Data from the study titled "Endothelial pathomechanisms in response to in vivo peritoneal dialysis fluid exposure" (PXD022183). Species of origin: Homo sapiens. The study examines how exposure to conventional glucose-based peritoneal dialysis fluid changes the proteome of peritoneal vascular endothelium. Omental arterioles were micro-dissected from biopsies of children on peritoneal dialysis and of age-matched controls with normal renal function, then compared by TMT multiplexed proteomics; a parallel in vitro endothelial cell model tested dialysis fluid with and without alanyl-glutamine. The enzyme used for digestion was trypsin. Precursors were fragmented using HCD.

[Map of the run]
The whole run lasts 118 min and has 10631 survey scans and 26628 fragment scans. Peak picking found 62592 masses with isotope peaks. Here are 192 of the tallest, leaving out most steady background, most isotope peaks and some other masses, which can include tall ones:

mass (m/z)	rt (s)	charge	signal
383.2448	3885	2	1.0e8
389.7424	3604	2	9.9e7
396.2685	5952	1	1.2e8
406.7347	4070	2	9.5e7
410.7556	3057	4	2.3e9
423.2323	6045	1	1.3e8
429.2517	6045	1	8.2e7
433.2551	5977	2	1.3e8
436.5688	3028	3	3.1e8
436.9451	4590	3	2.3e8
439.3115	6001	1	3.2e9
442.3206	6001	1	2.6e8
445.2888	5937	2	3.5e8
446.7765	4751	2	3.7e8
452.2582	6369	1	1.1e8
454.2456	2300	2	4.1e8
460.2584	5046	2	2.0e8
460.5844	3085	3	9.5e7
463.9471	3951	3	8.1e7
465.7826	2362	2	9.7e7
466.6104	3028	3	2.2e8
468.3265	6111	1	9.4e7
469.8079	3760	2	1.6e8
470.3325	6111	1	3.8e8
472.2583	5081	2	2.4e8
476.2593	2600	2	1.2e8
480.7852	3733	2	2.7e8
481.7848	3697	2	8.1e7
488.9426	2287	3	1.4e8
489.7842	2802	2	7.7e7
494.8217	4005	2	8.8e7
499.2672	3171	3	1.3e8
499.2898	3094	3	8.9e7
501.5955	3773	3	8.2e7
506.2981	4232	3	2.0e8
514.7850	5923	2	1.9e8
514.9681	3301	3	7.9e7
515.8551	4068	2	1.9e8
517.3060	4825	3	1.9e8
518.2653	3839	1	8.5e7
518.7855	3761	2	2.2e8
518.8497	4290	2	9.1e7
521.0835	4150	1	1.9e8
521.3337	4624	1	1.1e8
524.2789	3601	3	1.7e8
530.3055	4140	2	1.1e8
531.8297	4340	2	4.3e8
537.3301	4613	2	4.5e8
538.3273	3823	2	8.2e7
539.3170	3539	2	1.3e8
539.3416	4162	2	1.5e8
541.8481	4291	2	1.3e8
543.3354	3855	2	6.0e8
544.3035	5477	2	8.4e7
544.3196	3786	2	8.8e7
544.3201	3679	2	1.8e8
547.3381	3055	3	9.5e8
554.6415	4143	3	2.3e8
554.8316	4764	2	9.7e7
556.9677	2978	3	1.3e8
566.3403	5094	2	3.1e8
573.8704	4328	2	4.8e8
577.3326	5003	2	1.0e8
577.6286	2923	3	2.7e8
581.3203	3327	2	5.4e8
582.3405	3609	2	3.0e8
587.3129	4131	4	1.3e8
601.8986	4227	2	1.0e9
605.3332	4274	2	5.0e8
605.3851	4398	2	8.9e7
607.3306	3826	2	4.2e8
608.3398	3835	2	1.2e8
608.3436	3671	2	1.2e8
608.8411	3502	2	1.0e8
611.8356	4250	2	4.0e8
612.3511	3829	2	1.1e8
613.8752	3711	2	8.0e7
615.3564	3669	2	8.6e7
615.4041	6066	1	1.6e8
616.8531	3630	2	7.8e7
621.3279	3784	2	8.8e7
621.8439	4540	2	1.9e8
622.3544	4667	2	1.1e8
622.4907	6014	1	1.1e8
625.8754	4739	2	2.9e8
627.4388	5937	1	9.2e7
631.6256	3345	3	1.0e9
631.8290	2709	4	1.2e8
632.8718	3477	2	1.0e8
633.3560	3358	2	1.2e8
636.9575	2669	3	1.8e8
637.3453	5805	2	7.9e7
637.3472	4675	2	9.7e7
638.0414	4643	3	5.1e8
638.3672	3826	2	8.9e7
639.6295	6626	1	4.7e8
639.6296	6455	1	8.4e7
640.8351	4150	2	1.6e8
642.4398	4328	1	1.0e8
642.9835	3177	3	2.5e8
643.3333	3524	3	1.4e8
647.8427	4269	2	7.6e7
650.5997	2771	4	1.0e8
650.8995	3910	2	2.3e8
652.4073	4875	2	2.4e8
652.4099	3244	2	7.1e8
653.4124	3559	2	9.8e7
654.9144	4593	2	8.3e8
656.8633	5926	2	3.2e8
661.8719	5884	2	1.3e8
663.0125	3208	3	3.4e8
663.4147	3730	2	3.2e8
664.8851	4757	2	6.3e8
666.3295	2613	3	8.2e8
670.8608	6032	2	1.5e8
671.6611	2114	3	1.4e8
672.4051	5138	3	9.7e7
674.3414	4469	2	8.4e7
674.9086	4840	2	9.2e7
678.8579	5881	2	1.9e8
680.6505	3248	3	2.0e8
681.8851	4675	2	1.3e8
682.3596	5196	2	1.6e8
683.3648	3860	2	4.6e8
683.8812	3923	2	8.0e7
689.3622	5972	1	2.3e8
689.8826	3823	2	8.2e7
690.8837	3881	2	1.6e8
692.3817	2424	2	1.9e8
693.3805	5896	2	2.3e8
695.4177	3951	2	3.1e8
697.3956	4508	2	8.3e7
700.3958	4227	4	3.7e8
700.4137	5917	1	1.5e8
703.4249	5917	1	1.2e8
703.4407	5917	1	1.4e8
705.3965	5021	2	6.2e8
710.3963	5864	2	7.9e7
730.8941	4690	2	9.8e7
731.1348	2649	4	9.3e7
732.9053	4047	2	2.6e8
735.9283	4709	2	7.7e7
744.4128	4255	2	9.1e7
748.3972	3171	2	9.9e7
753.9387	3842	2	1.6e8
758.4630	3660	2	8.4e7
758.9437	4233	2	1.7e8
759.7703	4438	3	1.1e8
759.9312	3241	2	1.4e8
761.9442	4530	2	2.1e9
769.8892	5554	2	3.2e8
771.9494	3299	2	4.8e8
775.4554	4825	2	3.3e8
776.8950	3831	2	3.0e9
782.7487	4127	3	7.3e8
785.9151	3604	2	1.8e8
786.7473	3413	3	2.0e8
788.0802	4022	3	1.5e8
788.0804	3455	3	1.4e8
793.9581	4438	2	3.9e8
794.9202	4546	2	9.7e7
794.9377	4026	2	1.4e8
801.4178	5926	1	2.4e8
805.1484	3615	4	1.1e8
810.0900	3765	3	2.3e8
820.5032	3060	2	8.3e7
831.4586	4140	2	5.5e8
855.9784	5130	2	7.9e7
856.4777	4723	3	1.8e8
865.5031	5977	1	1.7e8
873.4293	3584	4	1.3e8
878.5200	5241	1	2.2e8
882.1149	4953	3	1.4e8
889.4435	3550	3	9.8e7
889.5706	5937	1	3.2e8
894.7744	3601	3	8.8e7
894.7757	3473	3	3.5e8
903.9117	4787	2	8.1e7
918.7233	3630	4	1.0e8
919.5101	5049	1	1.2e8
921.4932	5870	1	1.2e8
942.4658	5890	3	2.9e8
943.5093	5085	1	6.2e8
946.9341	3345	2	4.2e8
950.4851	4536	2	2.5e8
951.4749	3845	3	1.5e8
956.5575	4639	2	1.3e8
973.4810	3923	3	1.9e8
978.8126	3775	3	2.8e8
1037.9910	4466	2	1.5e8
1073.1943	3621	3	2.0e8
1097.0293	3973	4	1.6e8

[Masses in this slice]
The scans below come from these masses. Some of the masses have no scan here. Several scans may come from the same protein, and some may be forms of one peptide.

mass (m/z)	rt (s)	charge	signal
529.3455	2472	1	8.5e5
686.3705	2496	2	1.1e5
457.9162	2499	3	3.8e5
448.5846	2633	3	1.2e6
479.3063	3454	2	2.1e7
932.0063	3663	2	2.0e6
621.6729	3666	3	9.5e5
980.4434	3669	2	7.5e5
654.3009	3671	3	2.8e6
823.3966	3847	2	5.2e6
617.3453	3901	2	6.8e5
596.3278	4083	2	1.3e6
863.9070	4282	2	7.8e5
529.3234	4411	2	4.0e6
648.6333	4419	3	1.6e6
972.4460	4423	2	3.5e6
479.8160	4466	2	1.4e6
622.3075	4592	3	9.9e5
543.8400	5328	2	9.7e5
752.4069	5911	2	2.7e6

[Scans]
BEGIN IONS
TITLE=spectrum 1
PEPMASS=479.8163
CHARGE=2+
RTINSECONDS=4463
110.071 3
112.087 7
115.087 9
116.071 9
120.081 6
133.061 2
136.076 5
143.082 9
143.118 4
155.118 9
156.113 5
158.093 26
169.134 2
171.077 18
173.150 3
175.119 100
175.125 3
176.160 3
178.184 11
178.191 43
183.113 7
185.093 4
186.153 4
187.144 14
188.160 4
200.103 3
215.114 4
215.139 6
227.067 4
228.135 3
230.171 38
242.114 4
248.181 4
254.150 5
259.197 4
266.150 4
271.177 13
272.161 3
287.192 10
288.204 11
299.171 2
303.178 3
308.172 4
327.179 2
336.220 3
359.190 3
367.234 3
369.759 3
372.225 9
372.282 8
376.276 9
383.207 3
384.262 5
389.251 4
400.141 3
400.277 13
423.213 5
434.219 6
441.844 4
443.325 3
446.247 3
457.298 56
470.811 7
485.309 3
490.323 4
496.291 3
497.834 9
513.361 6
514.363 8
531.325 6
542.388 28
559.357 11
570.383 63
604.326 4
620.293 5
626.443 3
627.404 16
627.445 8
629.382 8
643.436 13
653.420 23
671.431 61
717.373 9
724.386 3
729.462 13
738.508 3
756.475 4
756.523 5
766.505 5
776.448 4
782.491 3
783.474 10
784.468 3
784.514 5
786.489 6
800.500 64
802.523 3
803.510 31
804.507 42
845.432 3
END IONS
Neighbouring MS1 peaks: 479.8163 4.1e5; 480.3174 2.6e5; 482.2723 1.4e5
Matches:
1) [TMT6plex]-GLGLTLR (prob. 0.95)
Source protein: Cap-specific mRNA (nucleoside-2'-O-)-methyltransferase 1 (CMTR1, Q8N1G2)
Ions assigned: 175.119 -> y1 | 570.383 -> b4 | 671.431 -> b5 | 457.298 -> b3 | 230.171 -> tag ion | 542.388 -> a4 | 158.093 -> y1-NH3 | 653.420 -> b5-H2O | 643.436 -> a5 | 400.277 -> b2 | 271.177 -> y2-NH3 | 288.204 -> y2 | 559.357 -> y5 | 287.192 -> b1 | 372.225 -> y3-NH3 | 372.282 -> a2 | 112.087 -> imm R-NH3 | 470.811 -> prec-H2O(2+) | 254.150 -> int GLT-H2O | 784.514 -> b6 | 756.523 -> a6 | 766.505 -> b6-H2O | 259.197 -> a1 | 389.251 -> y3 | 272.161 -> int GLT | 485.309 -> y4-NH3

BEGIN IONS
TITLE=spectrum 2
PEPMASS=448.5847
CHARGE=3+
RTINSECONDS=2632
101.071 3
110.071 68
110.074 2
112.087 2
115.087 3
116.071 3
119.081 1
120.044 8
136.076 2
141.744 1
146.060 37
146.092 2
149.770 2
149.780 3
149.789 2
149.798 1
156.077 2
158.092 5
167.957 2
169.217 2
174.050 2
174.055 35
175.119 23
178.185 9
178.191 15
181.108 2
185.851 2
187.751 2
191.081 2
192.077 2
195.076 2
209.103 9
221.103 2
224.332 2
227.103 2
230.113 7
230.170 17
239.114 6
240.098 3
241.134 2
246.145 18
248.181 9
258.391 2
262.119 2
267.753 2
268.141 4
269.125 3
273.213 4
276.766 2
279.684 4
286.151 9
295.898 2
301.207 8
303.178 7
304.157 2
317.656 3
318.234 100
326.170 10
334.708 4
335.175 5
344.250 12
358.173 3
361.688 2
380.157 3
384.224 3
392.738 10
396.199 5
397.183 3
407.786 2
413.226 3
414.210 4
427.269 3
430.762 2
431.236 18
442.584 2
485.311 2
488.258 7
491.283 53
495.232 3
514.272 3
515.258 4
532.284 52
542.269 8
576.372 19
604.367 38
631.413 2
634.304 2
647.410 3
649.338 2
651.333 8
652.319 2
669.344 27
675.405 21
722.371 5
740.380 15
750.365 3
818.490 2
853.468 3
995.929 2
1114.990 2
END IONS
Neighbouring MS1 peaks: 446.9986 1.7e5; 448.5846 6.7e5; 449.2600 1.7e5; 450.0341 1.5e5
Matches:
1) [TMT6plex]-AW[Trp->Kynurenin]IAHTQQR (prob. 0.90)
Source protein: Reticulocalbin-3 (RCN3, Q96D15)
Ions assigned: 110.071 -> imm H | 491.283 -> b2 | 532.284 -> y4 | 604.367 -> b3 | 669.344 -> y5 | 175.119 -> y1 | 675.405 -> b4 | 576.372 -> a3 | 431.236 -> y3 | 230.170 -> tag ion | 740.380 -> y6 | 326.170 -> y5-H2O(2+) | 286.151 -> y2-NH3 | 209.103 -> int AH | 301.207 -> b1 | 651.333 -> y5-H2O | 303.178 -> y2 | 230.113 -> int TQ | 239.114 -> int HT | 722.371 -> y6-H2O | 158.092 -> y1-NH3 | 335.175 -> y5(2+) | 273.213 -> a1 | 515.258 -> y4-NH3 | 414.210 -> y3-NH3 | 853.468 -> y7 | 514.272 -> y4-H2O | 413.226 -> y3-H2O | 101.071 -> imm Q | 358.173 -> int TQQ | 647.410 -> a4 | 495.232 -> int HTQQ | 221.103 -> int HT-H2O | 652.319 -> y5-NH3 | 112.087 -> imm R-NH3 | 361.688 -> y6-H2O(2+) | 442.584 -> prec-H2O(3+) | 181.108 -> int AH-CO

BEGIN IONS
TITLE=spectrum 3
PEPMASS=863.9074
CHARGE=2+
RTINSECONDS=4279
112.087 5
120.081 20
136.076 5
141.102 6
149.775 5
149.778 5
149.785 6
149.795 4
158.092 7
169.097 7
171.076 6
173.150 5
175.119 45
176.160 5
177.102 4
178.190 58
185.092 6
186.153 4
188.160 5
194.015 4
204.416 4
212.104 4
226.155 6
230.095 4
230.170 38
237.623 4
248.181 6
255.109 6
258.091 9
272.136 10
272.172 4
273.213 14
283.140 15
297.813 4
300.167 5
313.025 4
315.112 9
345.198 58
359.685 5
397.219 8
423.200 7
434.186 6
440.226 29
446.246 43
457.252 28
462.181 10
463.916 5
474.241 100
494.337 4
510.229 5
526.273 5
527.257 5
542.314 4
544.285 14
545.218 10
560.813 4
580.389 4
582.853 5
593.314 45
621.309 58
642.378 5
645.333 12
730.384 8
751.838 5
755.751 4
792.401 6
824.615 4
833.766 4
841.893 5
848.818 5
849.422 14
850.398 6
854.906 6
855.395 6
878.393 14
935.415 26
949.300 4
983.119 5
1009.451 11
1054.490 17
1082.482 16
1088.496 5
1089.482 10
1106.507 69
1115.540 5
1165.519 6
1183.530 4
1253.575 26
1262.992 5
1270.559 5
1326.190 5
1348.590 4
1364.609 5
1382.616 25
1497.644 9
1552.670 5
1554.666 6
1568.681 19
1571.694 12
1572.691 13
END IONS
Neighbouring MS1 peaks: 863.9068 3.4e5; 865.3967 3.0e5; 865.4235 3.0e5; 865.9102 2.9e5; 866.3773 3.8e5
Matches:
1) [TMT6plex]-DEFPC[Carbamidomethyl]GFTSPANR (prob. 0.99)
Source protein: Dedicator of cytokinesis protein 11 (DOCK11, Q5JSL3)
Ions assigned: 474.241 -> b2 | 1106.507 -> y10 | 621.309 -> b3 | 345.198 -> b1 | 175.119 -> y1 | 593.314 -> a3 | 446.246 -> a2 | 230.170 -> tag ion | 440.226 -> y4-NH3 | 457.252 -> y4 | 1253.575 -> y11 | 935.415 -> b6 | 1382.616 -> y12 | 120.081 -> imm F | 1054.490 -> a7 | 1082.482 -> b7 | 283.140 -> int PAN | 849.422 -> y8 | 544.285 -> y5 | 878.393 -> b5 | 645.333 -> y6 | 1009.451 -> y9 | 272.136 -> y2-NH3 | 1089.482 -> y10-NH3 | 462.181 -> int FPC[Carbamidomethyl]G | 315.112 -> int PC[Carbamidomethyl]G | 258.091 -> int PC[Carbamidomethyl] | 169.097 -> int PA | 158.092 -> y1-NH3 | 850.398 -> a5 | 185.092 -> int SP | 855.395 -> prec-NH3(2+) | 1165.519 -> b8-H2O | 854.906 -> prec-H2O(2+) | 141.102 -> int PA-CO | 792.401 -> y7 | 1364.609 -> y12-H2O | 527.257 -> y5-NH3 | 112.087 -> imm R-NH3 | 1088.496 -> y10-H2O | 526.273 -> y5-H2O | 1270.559 -> b9 | 1183.530 -> b8 | 230.095 -> int PC[Carbamidomethyl]-CO

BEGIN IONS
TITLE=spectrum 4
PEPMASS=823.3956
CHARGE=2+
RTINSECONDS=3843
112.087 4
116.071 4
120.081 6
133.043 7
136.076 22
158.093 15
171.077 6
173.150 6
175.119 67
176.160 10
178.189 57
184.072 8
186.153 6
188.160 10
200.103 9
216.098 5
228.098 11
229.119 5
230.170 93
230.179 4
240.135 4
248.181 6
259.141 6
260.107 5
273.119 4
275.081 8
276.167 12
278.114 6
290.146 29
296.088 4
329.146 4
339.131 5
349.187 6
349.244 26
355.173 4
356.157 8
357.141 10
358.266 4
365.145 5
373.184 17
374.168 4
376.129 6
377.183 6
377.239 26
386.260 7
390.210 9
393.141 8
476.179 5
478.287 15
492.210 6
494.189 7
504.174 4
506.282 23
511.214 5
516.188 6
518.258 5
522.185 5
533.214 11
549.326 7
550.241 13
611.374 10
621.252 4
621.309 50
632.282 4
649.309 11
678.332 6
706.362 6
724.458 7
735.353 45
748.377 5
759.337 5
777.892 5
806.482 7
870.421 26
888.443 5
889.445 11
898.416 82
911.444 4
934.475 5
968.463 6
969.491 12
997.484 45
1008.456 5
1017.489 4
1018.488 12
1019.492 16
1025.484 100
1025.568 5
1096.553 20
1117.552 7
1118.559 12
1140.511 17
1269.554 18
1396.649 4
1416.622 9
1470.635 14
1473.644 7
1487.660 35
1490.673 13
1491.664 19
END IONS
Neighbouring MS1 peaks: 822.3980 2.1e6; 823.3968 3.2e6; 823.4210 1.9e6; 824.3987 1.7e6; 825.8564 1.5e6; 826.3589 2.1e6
Matches:
1) [TMT6plex]-FEDGGYVVC[Carbamidomethyl]NTR (prob. 0.99)
Source protein: Galectin-9B (LGALS9B, Q3B8N2) (or a close relative)
Ions assigned: 1025.484 -> y9 | 230.170 -> tag ion | 898.416 -> b6 | 175.119 -> y1 | 621.309 -> b3 | 735.353 -> b5 | 997.484 -> b7 | 349.244 -> a1 | 377.239 -> b1 | 870.421 -> a6 | 506.282 -> b2 | 136.076 -> imm Y | 1096.553 -> b8 | 1269.554 -> y11 | 1140.511 -> y10 | 373.184 -> y3-NH3 | 158.093 -> y1-NH3 | 478.287 -> a2 | 550.241 -> y4 | 969.491 -> a7 | 276.167 -> y2 | 533.214 -> y4-NH3 | 649.309 -> y5 | 390.210 -> y3 | 393.141 -> int DGGY | 275.081 -> int C[Carbamidomethyl]N | 133.043 -> imm C(cam) | 678.332 -> b4 | 968.463 -> y8 | 377.183 -> int GGYV | 120.081 -> imm F | 376.129 -> int C[Carbamidomethyl]NT | 259.141 -> y2-NH3 | 278.114 -> int GGY | 1008.456 -> y9-NH3 | 260.107 -> int VC[Carbamidomethyl] | 216.098 -> int NT | 748.377 -> y6 | 112.087 -> imm R-NH3 | 632.282 -> y5-NH3 | 911.444 -> y7

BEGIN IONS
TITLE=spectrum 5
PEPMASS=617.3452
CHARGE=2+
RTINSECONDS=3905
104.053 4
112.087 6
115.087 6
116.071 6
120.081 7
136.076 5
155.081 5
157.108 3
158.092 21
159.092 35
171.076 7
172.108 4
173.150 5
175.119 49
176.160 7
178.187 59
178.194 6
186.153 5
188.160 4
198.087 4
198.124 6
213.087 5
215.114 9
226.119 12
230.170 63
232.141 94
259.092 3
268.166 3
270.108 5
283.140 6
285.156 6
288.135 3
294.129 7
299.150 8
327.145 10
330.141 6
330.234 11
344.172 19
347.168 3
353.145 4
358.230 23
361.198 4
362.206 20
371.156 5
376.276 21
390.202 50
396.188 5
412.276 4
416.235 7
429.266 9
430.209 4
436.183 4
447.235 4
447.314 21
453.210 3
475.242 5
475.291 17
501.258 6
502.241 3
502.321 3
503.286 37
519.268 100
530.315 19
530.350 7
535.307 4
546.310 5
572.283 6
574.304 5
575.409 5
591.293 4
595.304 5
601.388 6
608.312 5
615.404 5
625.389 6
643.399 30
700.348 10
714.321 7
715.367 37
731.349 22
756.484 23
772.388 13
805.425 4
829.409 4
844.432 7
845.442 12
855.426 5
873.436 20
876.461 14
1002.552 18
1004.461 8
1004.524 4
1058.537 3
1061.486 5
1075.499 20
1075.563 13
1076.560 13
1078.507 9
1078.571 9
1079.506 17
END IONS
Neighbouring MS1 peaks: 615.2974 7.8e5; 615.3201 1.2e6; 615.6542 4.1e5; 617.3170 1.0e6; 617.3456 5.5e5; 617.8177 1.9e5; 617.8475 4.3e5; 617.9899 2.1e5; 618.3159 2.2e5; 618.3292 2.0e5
Matches:
1) [TMT6plex]-QATLLMDGR (prob. 0.99)
Source protein: Plexin domain-containing protein 2 (PLXDC2, Q6UX71)
Ions assigned: 232.141 -> y2 | 230.170 -> tag ion | 175.119 -> y1 | 643.399 -> b4 | 358.230 -> b1 | 756.484 -> b5 | 158.092 -> y1-NH3 | 530.315 -> b3 | 1002.552 -> b7 | 876.461 -> y8 | 330.234 -> a1 | 215.114 -> y2-NH3 | 429.266 -> b2 | 625.389 -> b4-H2O | 112.087 -> imm R-NH3 | 330.141 -> y3-NH3 | 615.404 -> a4 | 805.425 -> y7 | 591.293 -> y5 | 104.053 -> imm M | 502.321 -> a3 | 347.168 -> y3 | 157.108 -> y1-H2O

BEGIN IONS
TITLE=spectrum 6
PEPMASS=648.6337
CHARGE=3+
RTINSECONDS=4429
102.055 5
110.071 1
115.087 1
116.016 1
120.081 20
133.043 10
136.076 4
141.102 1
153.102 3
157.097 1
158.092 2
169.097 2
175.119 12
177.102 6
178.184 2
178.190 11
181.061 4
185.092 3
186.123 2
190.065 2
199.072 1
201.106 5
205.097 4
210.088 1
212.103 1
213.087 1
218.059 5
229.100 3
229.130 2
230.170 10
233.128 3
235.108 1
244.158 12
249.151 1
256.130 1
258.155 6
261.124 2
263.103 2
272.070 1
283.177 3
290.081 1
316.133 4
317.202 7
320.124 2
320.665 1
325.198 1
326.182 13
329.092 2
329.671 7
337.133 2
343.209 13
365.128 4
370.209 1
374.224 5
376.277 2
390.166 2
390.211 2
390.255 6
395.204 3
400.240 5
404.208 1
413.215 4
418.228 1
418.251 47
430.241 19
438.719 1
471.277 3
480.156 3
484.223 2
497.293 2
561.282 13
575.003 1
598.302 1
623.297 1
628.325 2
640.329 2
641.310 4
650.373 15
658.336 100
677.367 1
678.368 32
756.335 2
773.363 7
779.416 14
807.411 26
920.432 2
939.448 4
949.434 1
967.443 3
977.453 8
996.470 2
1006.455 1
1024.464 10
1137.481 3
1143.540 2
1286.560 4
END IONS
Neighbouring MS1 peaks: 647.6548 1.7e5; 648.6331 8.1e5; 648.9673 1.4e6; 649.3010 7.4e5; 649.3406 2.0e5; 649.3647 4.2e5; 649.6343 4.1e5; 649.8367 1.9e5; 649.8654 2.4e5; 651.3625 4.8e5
Matches:
1) [TMT6plex]-STPYEC[Carbamidomethyl]GFDPMSPAR (prob. 0.99)
Source protein: NADH-ubiquinone oxidoreductase chain 3 (MT-ND3, P03897)
Ions assigned: 658.336 -> y6 | 418.251 -> b2 | 678.368 -> b4 | 807.411 -> b5 | 120.081 -> imm F | 430.241 -> y4 | 650.373 -> a4 | 779.416 -> a5 | 561.282 -> y5 | 343.209 -> y3 | 326.182 -> y3-NH3 | 175.119 -> y1 | 1024.464 -> b7 | 230.170 -> tag ion | 133.043 -> imm C(cam) | 977.453 -> y9 | 773.363 -> y7 | 317.202 -> b1 | 329.671 -> y6(2+) | 177.102 -> int GF-CO | 390.255 -> a2 | 102.055 -> imm E | 400.240 -> b2-H2O | 201.106 -> int PM-CO | 218.059 -> int C[Carbamidomethyl]G | 413.215 -> y4-NH3 | 316.133 -> int PMS | 641.310 -> y6-NH3 | 1286.560 -> b9 | 136.076 -> imm Y | 365.128 -> int C[Carbamidomethyl]GF | 939.448 -> a6 | 205.097 -> int GF | 480.156 -> int C[Carbamidomethyl]GFD | 229.100 -> int PM | 185.092 -> int SP | 967.443 -> b6 | 233.128 -> int PY-CO | 1137.481 -> y10 | 920.432 -> y8 | 169.097 -> int PA | 497.293 -> b3-H2O | 996.470 -> a7 | 390.166 -> int PYE | 263.103 -> int FD | 190.065 -> int C[Carbamidomethyl]G-CO | 261.124 -> int PY | 320.124 -> int GFD | 640.329 -> y6-H2O | 229.130 -> y2-NH3 | 756.335 -> y7-NH3 | 158.092 -> y1-NH3 | 484.223 -> int PMSPA | 141.102 -> int PA-CO | 1006.455 -> b7-H2O | 256.130 -> int SPA | 272.070 -> int EC[Carbamidomethyl]-H2O | 320.665 -> y6-H2O(2+) | 290.081 -> int EC[Carbamidomethyl] | 213.087 -> int DP | 325.198 -> y3-H2O | 235.108 -> int FD-CO | 949.434 -> b6-H2O | 157.097 -> int SP-CO

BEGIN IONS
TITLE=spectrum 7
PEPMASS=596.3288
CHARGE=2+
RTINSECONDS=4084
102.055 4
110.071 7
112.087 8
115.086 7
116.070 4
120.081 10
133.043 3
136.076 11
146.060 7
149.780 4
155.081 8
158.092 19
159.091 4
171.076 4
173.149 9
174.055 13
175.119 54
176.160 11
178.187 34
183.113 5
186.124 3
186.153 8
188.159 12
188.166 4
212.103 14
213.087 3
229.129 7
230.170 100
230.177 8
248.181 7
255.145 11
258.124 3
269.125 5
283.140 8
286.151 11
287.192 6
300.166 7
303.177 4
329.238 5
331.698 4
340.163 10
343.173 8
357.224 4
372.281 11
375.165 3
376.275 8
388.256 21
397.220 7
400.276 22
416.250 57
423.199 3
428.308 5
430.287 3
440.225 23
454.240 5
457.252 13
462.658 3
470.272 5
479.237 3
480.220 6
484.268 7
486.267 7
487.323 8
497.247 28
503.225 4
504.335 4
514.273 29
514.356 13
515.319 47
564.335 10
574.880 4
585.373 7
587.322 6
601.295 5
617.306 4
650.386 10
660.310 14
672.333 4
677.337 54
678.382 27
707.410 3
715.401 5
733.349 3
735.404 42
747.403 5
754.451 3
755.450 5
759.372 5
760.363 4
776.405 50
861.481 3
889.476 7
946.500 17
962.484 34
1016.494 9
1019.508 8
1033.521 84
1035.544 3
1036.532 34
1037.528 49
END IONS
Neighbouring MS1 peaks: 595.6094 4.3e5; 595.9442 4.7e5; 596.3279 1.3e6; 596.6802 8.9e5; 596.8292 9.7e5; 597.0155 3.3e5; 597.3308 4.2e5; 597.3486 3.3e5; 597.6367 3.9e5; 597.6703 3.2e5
Matches:
1) [TMT6plex]-WVYGPGGAR (prob. 0.99)
Source protein: Dynactin subunit 3 (DCTN3, O75935)
Ions assigned: 230.170 -> tag ion | 416.250 -> b1 | 175.119 -> y1 | 677.337 -> y7 | 776.405 -> y8 | 515.319 -> b2 | 735.404 -> b4 | 514.273 -> y6 | 497.247 -> y6-NH3 | 678.382 -> b3 | 440.225 -> y5-NH3 | 388.256 -> a1 | 158.092 -> y1-NH3 | 946.500 -> b7 | 660.310 -> y7-NH3 | 212.103 -> int GPG | 457.252 -> y5 | 136.076 -> imm Y | 286.151 -> y3-NH3 | 650.386 -> a3 | 155.081 -> int GP | 343.173 -> y4-NH3 | 283.140 -> int PGGA | 487.323 -> a2 | 112.087 -> imm R-NH3 | 229.129 -> y5(2+) | 889.476 -> b6 | 587.322 -> prec-H2O(2+) | 759.372 -> y8-NH3 | 269.125 -> int GPGG | 303.177 -> y3 | 159.091 -> imm W | 861.481 -> a6 | 375.165 -> int YGPG | 707.410 -> a4

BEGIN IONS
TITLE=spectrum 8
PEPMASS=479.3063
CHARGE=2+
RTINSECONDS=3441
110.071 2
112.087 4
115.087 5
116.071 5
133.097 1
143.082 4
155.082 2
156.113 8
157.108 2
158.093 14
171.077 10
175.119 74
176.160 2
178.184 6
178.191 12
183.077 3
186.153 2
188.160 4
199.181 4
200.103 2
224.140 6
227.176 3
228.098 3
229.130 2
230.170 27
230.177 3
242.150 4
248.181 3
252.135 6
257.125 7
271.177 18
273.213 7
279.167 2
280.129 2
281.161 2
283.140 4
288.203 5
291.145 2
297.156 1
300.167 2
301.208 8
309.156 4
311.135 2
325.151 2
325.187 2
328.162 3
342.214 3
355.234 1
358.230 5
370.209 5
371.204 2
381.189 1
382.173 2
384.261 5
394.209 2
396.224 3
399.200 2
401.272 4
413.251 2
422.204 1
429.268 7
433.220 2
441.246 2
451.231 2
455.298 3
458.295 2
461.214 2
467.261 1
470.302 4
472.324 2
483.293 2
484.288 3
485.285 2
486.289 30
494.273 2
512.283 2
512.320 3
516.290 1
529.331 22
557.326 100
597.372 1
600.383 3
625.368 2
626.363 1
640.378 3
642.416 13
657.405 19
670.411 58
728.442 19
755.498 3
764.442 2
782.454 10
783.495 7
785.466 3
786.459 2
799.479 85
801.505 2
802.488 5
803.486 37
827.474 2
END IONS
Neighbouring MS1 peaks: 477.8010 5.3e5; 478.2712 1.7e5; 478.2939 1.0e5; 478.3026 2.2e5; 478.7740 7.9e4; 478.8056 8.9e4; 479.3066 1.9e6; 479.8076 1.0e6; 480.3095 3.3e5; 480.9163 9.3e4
Matches:
1) [TMT6plex]-AGAGALLR (prob. 0.99)
Source protein: Peripherin (PRPH, P41219)
Ions assigned: 557.326 -> b5 | 175.119 -> y1 | 670.411 -> b6 | 486.289 -> b4 | 230.170 -> tag ion | 529.331 -> a5 | 657.405 -> y7 | 271.177 -> y2-NH3 | 158.093 -> y1-NH3 | 642.416 -> a6 | 301.208 -> b1 | 783.495 -> b7 | 429.268 -> b3 | 273.213 -> a1 | 257.125 -> int GAGA | 288.203 -> y2 | 358.230 -> b2 | 384.261 -> y3-NH3 | 242.150 -> int GAL | 112.087 -> imm R-NH3 | 401.272 -> a3 | 199.181 -> int LL-CO | 470.302 -> prec-H2O(2+) | 600.383 -> y6 | 755.498 -> a7 | 640.378 -> y7-NH3 | 455.298 -> y4-NH3 | 227.176 -> int LL | 512.320 -> y5-NH3 | 458.295 -> a4 | 157.108 -> y1-H2O | 200.103 -> int AGA | 472.324 -> y4 | 355.234 -> int GALL

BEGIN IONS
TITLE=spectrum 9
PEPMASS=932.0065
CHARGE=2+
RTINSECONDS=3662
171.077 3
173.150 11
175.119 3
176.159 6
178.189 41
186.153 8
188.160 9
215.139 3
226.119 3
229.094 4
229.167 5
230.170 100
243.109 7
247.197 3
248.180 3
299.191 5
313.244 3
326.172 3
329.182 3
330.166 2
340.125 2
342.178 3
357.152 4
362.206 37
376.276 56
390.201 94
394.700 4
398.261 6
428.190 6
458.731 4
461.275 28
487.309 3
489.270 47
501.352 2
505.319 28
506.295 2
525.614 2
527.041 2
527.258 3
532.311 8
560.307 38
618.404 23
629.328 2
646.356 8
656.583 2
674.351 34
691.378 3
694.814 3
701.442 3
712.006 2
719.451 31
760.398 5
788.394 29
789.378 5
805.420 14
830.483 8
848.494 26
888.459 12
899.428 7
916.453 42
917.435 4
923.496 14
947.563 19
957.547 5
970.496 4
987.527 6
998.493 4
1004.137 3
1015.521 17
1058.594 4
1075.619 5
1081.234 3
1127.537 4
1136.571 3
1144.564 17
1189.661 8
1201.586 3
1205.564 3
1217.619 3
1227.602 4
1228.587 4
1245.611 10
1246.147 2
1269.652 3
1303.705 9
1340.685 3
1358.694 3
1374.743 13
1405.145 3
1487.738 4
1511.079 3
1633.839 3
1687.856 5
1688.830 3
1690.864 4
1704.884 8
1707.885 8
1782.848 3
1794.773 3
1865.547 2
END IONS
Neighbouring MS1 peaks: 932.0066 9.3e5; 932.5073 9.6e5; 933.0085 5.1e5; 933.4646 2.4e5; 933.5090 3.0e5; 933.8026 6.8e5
Matches:
1) [TMT6plex]-C[Carbamidomethyl]VANNQVETLEK[TMT6plex] (prob. 0.99)
Source protein: Leucine-rich PPR motif-containing protein, mitochondrial (LRPPRC, P42704)
Ions assigned: 230.170 -> tag ion | 390.201 -> b1 | 376.276 -> y1 | 489.270 -> b2 | 916.453 -> b6 | 560.307 -> b3 | 362.206 -> a1 | 674.351 -> b4 | 719.451 -> y4 | 788.394 -> b5 | 505.319 -> y2 | 461.275 -> a2 | 848.494 -> y5 | 618.404 -> y3 | 947.563 -> y6 | 1015.521 -> b7 | 1144.564 -> b8 | 923.496 -> prec-NH3(2+) | 1374.743 -> y10 | 888.459 -> a6 | 1245.611 -> b9 | 1303.705 -> y9 | 646.356 -> a4 | 532.311 -> a3 | 1189.661 -> y8 | 830.483 -> y5-H2O | 899.428 -> b6-NH3 | 243.109 -> int NQ | 987.527 -> a7 | 428.190 -> int ANNQ | 760.398 -> a5 | 1075.619 -> y7 | 229.094 -> int NN | 1127.537 -> b8-NH3 | 998.493 -> b7-NH3 | 1058.594 -> y7-NH3 | 1228.587 -> b9-NH3 | 1487.738 -> b11 | 1227.602 -> b9-H2O | 357.152 -> int NNQ | 487.309 -> y2-H2O | 1340.685 -> b10-H2O | 1358.694 -> b10 | 1217.619 -> a9 | 701.442 -> y4-H2O | 342.178 -> int NQV | 215.139 -> int TL | 330.166 -> int VET

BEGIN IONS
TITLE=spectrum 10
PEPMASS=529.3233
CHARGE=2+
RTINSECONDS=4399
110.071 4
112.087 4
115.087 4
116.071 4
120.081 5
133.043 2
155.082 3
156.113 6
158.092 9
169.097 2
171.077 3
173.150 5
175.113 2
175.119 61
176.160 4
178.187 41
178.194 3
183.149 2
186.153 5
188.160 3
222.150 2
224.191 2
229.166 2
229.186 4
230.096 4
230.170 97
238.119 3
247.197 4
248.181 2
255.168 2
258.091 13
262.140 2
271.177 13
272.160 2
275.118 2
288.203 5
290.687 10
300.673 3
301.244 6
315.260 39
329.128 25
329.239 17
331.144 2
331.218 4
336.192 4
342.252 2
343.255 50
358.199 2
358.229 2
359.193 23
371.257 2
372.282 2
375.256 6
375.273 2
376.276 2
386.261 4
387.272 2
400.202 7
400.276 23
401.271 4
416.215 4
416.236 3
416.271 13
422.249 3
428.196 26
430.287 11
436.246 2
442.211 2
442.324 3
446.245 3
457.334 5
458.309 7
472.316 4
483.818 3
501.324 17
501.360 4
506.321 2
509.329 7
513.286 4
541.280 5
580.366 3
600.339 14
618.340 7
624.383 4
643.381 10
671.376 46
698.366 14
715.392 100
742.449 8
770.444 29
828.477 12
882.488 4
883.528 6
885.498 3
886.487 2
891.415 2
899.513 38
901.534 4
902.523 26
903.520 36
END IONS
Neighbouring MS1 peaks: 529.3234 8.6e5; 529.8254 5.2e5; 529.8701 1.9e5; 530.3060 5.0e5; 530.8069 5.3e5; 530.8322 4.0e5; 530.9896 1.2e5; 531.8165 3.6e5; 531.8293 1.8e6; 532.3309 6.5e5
Matches:
1) [TMT6plex]-LPC[Carbamidomethyl]AVLR (prob. 0.99)
Source protein: Protein THEM6 (THEM6, Q8WUY1)
Ions assigned: 715.392 -> y6 | 230.170 -> tag ion | 175.119 -> y1 | 343.255 -> b1 | 671.376 -> b4 | 315.260 -> a1 | 770.444 -> b5 | 428.196 -> int PC[Carbamidomethyl]AV | 329.128 -> int PC[Carbamidomethyl]A | 600.339 -> b3 | 698.366 -> y6-NH3 | 271.177 -> y2-NH3 | 643.381 -> a4 | 158.092 -> y1-NH3 | 742.449 -> a5 | 618.340 -> y5 | 458.309 -> y4 | 883.528 -> b6 | 541.280 -> int PC[Carbamidomethyl]AVL | 288.203 -> y2 | 112.087 -> imm R-NH3 | 133.043 -> imm C(cam) | 358.199 -> y6(2+) | 387.272 -> y3 | 331.144 -> int C[Carbamidomethyl]AV

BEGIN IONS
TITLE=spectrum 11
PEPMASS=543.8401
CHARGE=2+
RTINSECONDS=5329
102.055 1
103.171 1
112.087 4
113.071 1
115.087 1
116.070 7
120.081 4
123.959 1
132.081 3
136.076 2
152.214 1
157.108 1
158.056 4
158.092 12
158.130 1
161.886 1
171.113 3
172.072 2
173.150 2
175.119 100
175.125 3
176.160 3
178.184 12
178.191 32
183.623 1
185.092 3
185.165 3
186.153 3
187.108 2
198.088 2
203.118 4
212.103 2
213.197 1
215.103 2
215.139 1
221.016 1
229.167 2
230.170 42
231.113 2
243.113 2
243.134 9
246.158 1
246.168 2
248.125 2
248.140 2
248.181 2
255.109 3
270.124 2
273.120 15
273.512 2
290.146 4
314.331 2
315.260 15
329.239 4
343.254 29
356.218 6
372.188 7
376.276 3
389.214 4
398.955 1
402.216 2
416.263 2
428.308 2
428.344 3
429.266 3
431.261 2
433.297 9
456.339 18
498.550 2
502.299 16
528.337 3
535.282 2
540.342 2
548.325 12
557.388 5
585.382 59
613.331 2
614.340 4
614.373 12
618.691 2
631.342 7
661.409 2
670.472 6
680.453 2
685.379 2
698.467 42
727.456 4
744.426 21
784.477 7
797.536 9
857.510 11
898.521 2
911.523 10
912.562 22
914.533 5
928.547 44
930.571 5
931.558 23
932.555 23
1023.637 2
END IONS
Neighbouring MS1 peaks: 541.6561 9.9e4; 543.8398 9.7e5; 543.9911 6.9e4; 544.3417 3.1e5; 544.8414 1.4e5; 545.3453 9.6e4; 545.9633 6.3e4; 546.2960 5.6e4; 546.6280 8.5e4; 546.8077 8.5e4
Matches:
1) [TMT6plex]-LIELVDR (prob. 0.99)
Source protein: Acyl-coenzyme A thioesterase MBLAC2 (MBLAC2, Q68D91)
Ions assigned: 175.119 -> y1 | 585.382 -> b3 | 698.467 -> b4 | 230.170 -> tag ion | 343.254 -> b1 | 912.562 -> b6 | 744.426 -> y6 | 456.339 -> b2 | 502.299 -> y4 | 273.120 -> y2-NH3 | 315.260 -> a1 | 158.092 -> y1-NH3 | 243.134 -> int IE | 797.536 -> b5 | 631.342 -> y5 | 372.188 -> y3-NH3 | 670.472 -> a4 | 356.218 -> int IEL | 557.388 -> a3 | 290.146 -> y2 | 112.087 -> imm R-NH3 | 389.214 -> y3 | 428.344 -> a2 | 613.331 -> y5-H2O | 680.453 -> b4-H2O | 215.103 -> int VD | 187.108 -> int VD-CO | 215.139 -> int IE-CO | 157.108 -> y1-H2O | 102.055 -> imm E
Another precursor seems to contribute: [TMT6plex]-VVDALGNAIDGK[TMT6plex] (3+, m/z 543.99): 376.276 -> y1 | 428.308 -> b2 | 433.297 -> y2 | 548.325 -> y3 | 614.373 -> b4 | 661.409 -> y4 | 727.456 -> b5 | 784.477 -> b6 | 898.521 -> b7

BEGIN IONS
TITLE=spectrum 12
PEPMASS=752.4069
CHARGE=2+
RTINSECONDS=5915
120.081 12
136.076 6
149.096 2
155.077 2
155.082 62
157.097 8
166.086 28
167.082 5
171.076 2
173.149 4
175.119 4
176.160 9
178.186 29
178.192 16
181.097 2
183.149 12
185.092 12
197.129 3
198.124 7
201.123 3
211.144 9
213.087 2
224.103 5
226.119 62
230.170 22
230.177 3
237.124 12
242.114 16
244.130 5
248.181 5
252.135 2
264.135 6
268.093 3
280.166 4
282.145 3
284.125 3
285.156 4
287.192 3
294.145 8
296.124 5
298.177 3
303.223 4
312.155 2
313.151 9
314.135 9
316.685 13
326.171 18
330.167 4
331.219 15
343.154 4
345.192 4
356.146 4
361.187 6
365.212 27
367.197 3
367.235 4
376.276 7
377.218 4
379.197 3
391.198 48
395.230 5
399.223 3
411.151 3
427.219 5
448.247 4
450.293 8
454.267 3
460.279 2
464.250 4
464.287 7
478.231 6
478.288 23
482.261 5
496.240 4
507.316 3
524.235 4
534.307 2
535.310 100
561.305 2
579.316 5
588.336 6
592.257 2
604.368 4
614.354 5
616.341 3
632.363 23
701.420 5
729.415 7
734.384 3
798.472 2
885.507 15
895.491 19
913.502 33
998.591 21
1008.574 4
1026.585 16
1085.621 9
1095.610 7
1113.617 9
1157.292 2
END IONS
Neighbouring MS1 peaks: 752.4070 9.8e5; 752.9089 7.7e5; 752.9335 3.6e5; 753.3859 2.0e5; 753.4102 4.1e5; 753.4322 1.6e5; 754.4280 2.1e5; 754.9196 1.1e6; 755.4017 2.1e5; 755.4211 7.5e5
Matches:
1) [TMT6plex]-TFGPPPSLSPGAF (prob. 0.99)
Source protein: Peripherin (PRPH, P41219)
Ions assigned: 535.310 -> b3 | 226.119 -> int PGA | 391.198 -> y4 | 913.502 -> b7 | 166.086 -> y1 | 632.363 -> b4 | 478.288 -> b2 | 230.170 -> tag ion | 998.591 -> a8 | 895.491 -> b7-H2O | 242.114 -> int SPG | 1026.585 -> b8 | 885.507 -> a7 | 331.219 -> b1 | 120.081 -> imm F | 237.124 -> y2 | 313.151 -> int SPGA | 1085.621 -> a9 | 1113.617 -> b9 | 294.145 -> y3 | 450.293 -> a2 | 1095.610 -> b9-H2O | 729.415 -> b5 | 264.135 -> int PPS-H2O | 478.231 -> y5 | 614.354 -> b4-H2O | 224.103 -> int SPG-H2O | 701.420 -> a5 | 482.261 -> int PPSLS | 395.230 -> int PPSL | 579.316 -> int PPPSLS | 1008.574 -> b8-H2O | 280.166 -> int PSL-H2O | 303.223 -> a1 | 604.368 -> a4 | 507.316 -> a3 | 379.197 -> int PPPS | 282.145 -> int PPS | 298.177 -> int PSL | 252.135 -> int GPP | 460.279 -> b2-H2O

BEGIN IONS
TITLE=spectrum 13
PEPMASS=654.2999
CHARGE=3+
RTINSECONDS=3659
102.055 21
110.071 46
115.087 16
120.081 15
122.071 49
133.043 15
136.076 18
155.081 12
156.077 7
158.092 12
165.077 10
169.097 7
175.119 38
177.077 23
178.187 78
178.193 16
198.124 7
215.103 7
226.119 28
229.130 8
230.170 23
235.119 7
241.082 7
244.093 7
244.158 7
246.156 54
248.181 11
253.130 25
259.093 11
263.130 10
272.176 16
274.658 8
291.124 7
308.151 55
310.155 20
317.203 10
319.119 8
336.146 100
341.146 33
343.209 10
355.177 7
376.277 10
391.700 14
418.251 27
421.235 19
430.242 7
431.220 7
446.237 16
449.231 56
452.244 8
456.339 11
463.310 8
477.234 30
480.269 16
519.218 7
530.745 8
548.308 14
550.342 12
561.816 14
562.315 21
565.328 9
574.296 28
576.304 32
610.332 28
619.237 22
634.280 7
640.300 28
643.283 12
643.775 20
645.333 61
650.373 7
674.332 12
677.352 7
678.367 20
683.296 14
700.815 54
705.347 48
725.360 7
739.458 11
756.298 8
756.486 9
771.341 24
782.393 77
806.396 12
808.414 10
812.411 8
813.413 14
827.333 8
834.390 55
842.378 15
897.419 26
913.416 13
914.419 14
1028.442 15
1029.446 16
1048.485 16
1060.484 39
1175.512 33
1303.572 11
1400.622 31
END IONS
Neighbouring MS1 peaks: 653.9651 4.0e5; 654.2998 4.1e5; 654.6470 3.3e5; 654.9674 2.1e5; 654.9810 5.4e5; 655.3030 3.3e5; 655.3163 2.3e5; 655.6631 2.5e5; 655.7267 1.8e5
Matches:
1) [TMT6plex]-STPYEC[Carbamidomethyl]GFDPM[Oxidation]SPAR as its M+1 isotope (prob. 0.70)
2) [TMT6plex]-STPYEC[Carbamidomethyl]GFDP[Oxidation]MSPAR as its M+1 isotope (prob. 0.15)
Source protein: NADH-ubiquinone oxidoreductase chain 3 (MT-ND3, P03897)
Ions assigned (first sequence): 246.156 -> y2 | 175.119 -> y1 | 610.332 -> y6-CH4SO | 418.251 -> b2 | 771.341 -> y7-H2O | 230.170 -> tag ion | 102.055 -> imm E | 678.367 -> b4 | 136.076 -> imm Y | 120.081 -> imm F | 133.043 -> imm C(cam) | 158.092 -> y1-NH3 | 674.332 -> y6 | 343.209 -> y3 | 317.203 -> b1 | 229.130 -> y2-NH3 | 430.242 -> y4 | 725.360 -> y7-CH4SO | 650.373 -> a4

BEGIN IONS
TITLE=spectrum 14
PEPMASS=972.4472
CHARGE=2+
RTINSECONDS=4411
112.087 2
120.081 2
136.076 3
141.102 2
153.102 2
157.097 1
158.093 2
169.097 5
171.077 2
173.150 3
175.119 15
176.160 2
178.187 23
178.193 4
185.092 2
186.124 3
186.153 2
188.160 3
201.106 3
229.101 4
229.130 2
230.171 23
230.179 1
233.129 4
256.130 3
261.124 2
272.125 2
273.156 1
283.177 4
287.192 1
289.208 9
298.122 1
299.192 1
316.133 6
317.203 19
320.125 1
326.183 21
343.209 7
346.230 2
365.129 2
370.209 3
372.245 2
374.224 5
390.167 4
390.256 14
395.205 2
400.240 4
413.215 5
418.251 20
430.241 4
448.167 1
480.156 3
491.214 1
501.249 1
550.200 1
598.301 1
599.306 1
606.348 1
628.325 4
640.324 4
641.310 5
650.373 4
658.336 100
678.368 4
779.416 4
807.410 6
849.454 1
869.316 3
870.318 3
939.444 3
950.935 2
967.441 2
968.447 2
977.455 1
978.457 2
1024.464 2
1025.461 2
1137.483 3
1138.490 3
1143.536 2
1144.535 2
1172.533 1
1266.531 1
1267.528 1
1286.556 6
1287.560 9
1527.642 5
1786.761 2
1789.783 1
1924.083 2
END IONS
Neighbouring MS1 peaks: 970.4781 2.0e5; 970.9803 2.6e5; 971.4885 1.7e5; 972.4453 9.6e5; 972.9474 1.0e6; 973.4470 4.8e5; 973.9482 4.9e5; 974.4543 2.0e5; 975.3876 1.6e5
Same neutral mass as scan 6, at another charge and at about the same time. Recurring here: scan 6's b7, b9, y1, y3, y4, y6, y9 and y10.
Matches:
1) [TMT6plex]-STPYEC[Carbamidomethyl]GFDPMSPAR (prob. 0.99)
Source protein: NADH-ubiquinone oxidoreductase chain 3 (MT-ND3, P03897)
Ions assigned: 658.336 -> y6 | 230.171 -> tag ion | 326.183 -> y3-NH3 | 418.251 -> b2 | 317.203 -> b1 | 175.119 -> y1 | 390.256 -> a2 | 289.208 -> a1 | 343.209 -> y3 | 316.133 -> int PMS | 807.410 -> b5 | 1286.556 -> b9 | 641.310 -> y6-NH3 | 169.097 -> int PA | 413.215 -> y4-NH3 | 430.241 -> y4 | 678.368 -> b4 | 650.373 -> a4 | 400.240 -> b2-H2O | 640.324 -> y6-H2O | 229.101 -> int PM | 390.167 -> int PYE | 233.129 -> int PY-CO | 779.416 -> a5 | 480.156 -> int C[Carbamidomethyl]GFD | 136.076 -> imm Y | 1138.490 -> y10 13C | 939.444 -> a6 | 201.106 -> int PM-CO | 256.130 -> int SPA | 1137.483 -> y10 | 229.130 -> y2-NH3 | 261.124 -> int PY | 158.093 -> y1-NH3 | 1025.461 -> b7 13C | 1024.464 -> b7 | 141.102 -> int PA-CO | 112.087 -> imm R-NH3 | 185.092 -> int SP | 120.081 -> imm F | 967.441 -> b6 | 365.129 -> int C[Carbamidomethyl]GF | 550.200 -> int PYEC[Carbamidomethyl] | 1267.528 -> y11 13C | 491.214 -> int TPYE | 298.122 -> int PMS-H2O | 1266.531 -> y11 | 157.097 -> int SP-CO | 977.455 -> y9 | 320.125 -> int GFD

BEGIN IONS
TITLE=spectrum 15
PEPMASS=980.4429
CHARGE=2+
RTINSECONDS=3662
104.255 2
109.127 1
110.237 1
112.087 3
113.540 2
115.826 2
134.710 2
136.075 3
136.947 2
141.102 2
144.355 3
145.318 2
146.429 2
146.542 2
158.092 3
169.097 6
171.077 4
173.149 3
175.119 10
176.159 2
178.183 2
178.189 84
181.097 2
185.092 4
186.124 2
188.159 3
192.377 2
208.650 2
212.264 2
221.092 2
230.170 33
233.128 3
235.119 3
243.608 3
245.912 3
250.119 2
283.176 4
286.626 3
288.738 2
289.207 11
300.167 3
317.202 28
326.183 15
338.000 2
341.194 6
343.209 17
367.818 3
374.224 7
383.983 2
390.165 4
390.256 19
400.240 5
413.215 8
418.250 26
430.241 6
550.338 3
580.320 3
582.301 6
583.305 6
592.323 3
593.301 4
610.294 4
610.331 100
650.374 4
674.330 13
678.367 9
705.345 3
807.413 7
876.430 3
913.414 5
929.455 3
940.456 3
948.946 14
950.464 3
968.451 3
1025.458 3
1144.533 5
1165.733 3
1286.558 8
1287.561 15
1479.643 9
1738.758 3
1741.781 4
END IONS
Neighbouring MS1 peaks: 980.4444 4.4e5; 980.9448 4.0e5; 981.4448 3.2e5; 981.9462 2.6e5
Against scan 14, the neutral mass is about 15.99 Da heavier. Shared peaks include that scan's b1, b2, b4, b5, b9, y1, y3 and y4. Moved by the same mass: scan 14's y6 to 674.330.
Matches:
1) [TMT6plex]-STPYEC[Carbamidomethyl]GFDPM[Oxidation]SPAR (prob. 0.99)
Source protein: NADH-ubiquinone oxidoreductase chain 3 (MT-ND3, P03897)
Ions assigned: 610.331 -> y6-CH4SO | 230.170 -> tag ion | 317.202 -> b1 | 418.250 -> b2 | 390.256 -> a2 | 343.209 -> y3 | 326.183 -> y3-NH3 | 674.330 -> y6 | 289.207 -> a1 | 175.119 -> y1 | 678.367 -> b4 | 1286.558 -> b9 | 413.215 -> y4-NH3 | 807.413 -> b5 | 430.241 -> y4 | 400.240 -> b2-H2O | 390.165 -> int PYE | 650.374 -> a4 | 158.092 -> y1-NH3 | 112.087 -> imm R-NH3 | 136.075 -> imm Y | 929.455 -> y9-CH4SO

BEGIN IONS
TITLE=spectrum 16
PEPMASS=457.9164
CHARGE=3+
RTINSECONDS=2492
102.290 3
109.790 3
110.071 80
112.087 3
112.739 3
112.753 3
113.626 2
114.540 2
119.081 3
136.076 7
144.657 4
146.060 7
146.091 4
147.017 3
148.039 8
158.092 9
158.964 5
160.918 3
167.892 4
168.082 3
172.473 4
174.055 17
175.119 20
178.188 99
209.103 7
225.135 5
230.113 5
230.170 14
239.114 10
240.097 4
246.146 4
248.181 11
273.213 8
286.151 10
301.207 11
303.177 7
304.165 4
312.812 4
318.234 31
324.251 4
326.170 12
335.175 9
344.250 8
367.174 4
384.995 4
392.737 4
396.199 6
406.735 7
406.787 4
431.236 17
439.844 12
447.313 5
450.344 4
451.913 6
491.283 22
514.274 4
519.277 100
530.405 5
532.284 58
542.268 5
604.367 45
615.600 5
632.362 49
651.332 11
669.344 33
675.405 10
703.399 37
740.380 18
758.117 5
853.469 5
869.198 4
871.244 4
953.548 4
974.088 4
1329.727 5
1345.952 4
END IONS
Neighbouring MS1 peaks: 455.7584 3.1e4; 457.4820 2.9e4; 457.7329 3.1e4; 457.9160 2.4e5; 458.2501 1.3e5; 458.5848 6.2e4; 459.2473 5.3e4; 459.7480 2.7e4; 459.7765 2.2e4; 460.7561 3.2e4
Against scan 2, the neutral mass is about 28.00 Da heavier. The peaks in common include that scan's y1, y2, y3, y4, y5, y5(2+), y6 and y7. Moved by the same mass: scan 2's b2 to 519.277, b3 to 632.362, b4 to 703.399.
Matches:
1) [TMT6plex]-AW[Dioxidation]IAHTQQR (prob. 0.90)
Source protein: Reticulocalbin-3 (RCN3, Q96D15)
Ions assigned: 519.277 -> b2 | 110.071 -> imm H | 532.284 -> y4 | 632.362 -> b3 | 604.367 -> a3 | 703.399 -> b4 | 669.344 -> y5 | 491.283 -> a2 | 175.119 -> y1 | 740.380 -> y6 | 431.236 -> y3 | 230.170 -> tag ion | 326.170 -> y5-H2O(2+) | 301.207 -> b1 | 651.332 -> y5-H2O | 675.405 -> a4 | 286.151 -> y2-NH3 | 239.114 -> int HT | 335.175 -> y5(2+) | 158.092 -> y1-NH3 | 273.213 -> a1 | 303.177 -> y2 | 209.103 -> int AH | 451.913 -> prec-H2O(3+) | 853.469 -> y7 | 230.113 -> int TQ | 514.274 -> y4-H2O | 367.174 -> int HTQ | 112.087 -> imm R-NH3

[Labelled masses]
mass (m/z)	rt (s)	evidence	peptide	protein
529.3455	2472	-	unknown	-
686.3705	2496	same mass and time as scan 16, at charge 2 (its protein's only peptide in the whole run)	[TMT6plex]-AW[Dioxidation]IAHTQQR	RCN3 (rests on one peptide)
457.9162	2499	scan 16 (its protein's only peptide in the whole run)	[TMT6plex]-AW[Dioxidation]IAHTQQR	RCN3 (rests on one peptide)
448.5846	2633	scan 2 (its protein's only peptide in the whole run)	[TMT6plex]-AW[Trp->Kynurenin]IAHTQQR	RCN3 (rests on one peptide)
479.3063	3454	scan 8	[TMT6plex]-AGAGALLR	PRPH
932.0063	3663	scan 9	[TMT6plex]-C[Carbamidomethyl]VANNQVETLEK[TMT6plex]	LRPPRC
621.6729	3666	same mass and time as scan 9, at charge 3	[TMT6plex]-C[Carbamidomethyl]VANNQVETLEK[TMT6plex]	LRPPRC
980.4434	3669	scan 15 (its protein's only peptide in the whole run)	[TMT6plex]-STPYEC[Carbamidomethyl]GFDPM[Oxidation]SPAR	MT-ND3 (rests on one peptide)
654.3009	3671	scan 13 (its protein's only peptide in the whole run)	[TMT6plex]-STPYEC[Carbamidomethyl]GFDPM[Oxidation]SPAR as its M+1 isotope (site uncertain)	MT-ND3 (rests on one peptide)
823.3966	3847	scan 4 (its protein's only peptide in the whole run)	[TMT6plex]-FEDGGYVVC[Carbamidomethyl]NTR	LGALS9B (or a close relative) (rests on one peptide)
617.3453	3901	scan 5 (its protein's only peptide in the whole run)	[TMT6plex]-QATLLMDGR	PLXDC2 (rests on one peptide)
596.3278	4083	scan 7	[TMT6plex]-WVYGPGGAR	DCTN3
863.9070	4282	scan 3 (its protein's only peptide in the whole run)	[TMT6plex]-DEFPC[Carbamidomethyl]GFTSPANR	DOCK11 (rests on one peptide)
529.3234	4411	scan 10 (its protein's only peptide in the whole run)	[TMT6plex]-LPC[Carbamidomethyl]AVLR	THEM6 (rests on one peptide)
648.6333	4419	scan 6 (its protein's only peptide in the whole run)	[TMT6plex]-STPYEC[Carbamidomethyl]GFDPMSPAR	MT-ND3 (rests on one peptide)
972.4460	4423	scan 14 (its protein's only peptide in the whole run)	[TMT6plex]-STPYEC[Carbamidomethyl]GFDPMSPAR	MT-ND3 (rests on one peptide)
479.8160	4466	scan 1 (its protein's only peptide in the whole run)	[TMT6plex]-GLGLTLR	CMTR1 (rests on one peptide)
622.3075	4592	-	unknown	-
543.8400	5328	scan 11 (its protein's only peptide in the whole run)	[TMT6plex]-LIELVDR	MBLAC2 (rests on one peptide)
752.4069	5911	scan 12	[TMT6plex]-TFGPPPSLSPGAF	PRPH

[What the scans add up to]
- Scans 8 and 12: 2 peptides of Peripherin (PRPH, P41219). These scans cover residues 20-32 and 65-72 of its 470 residues.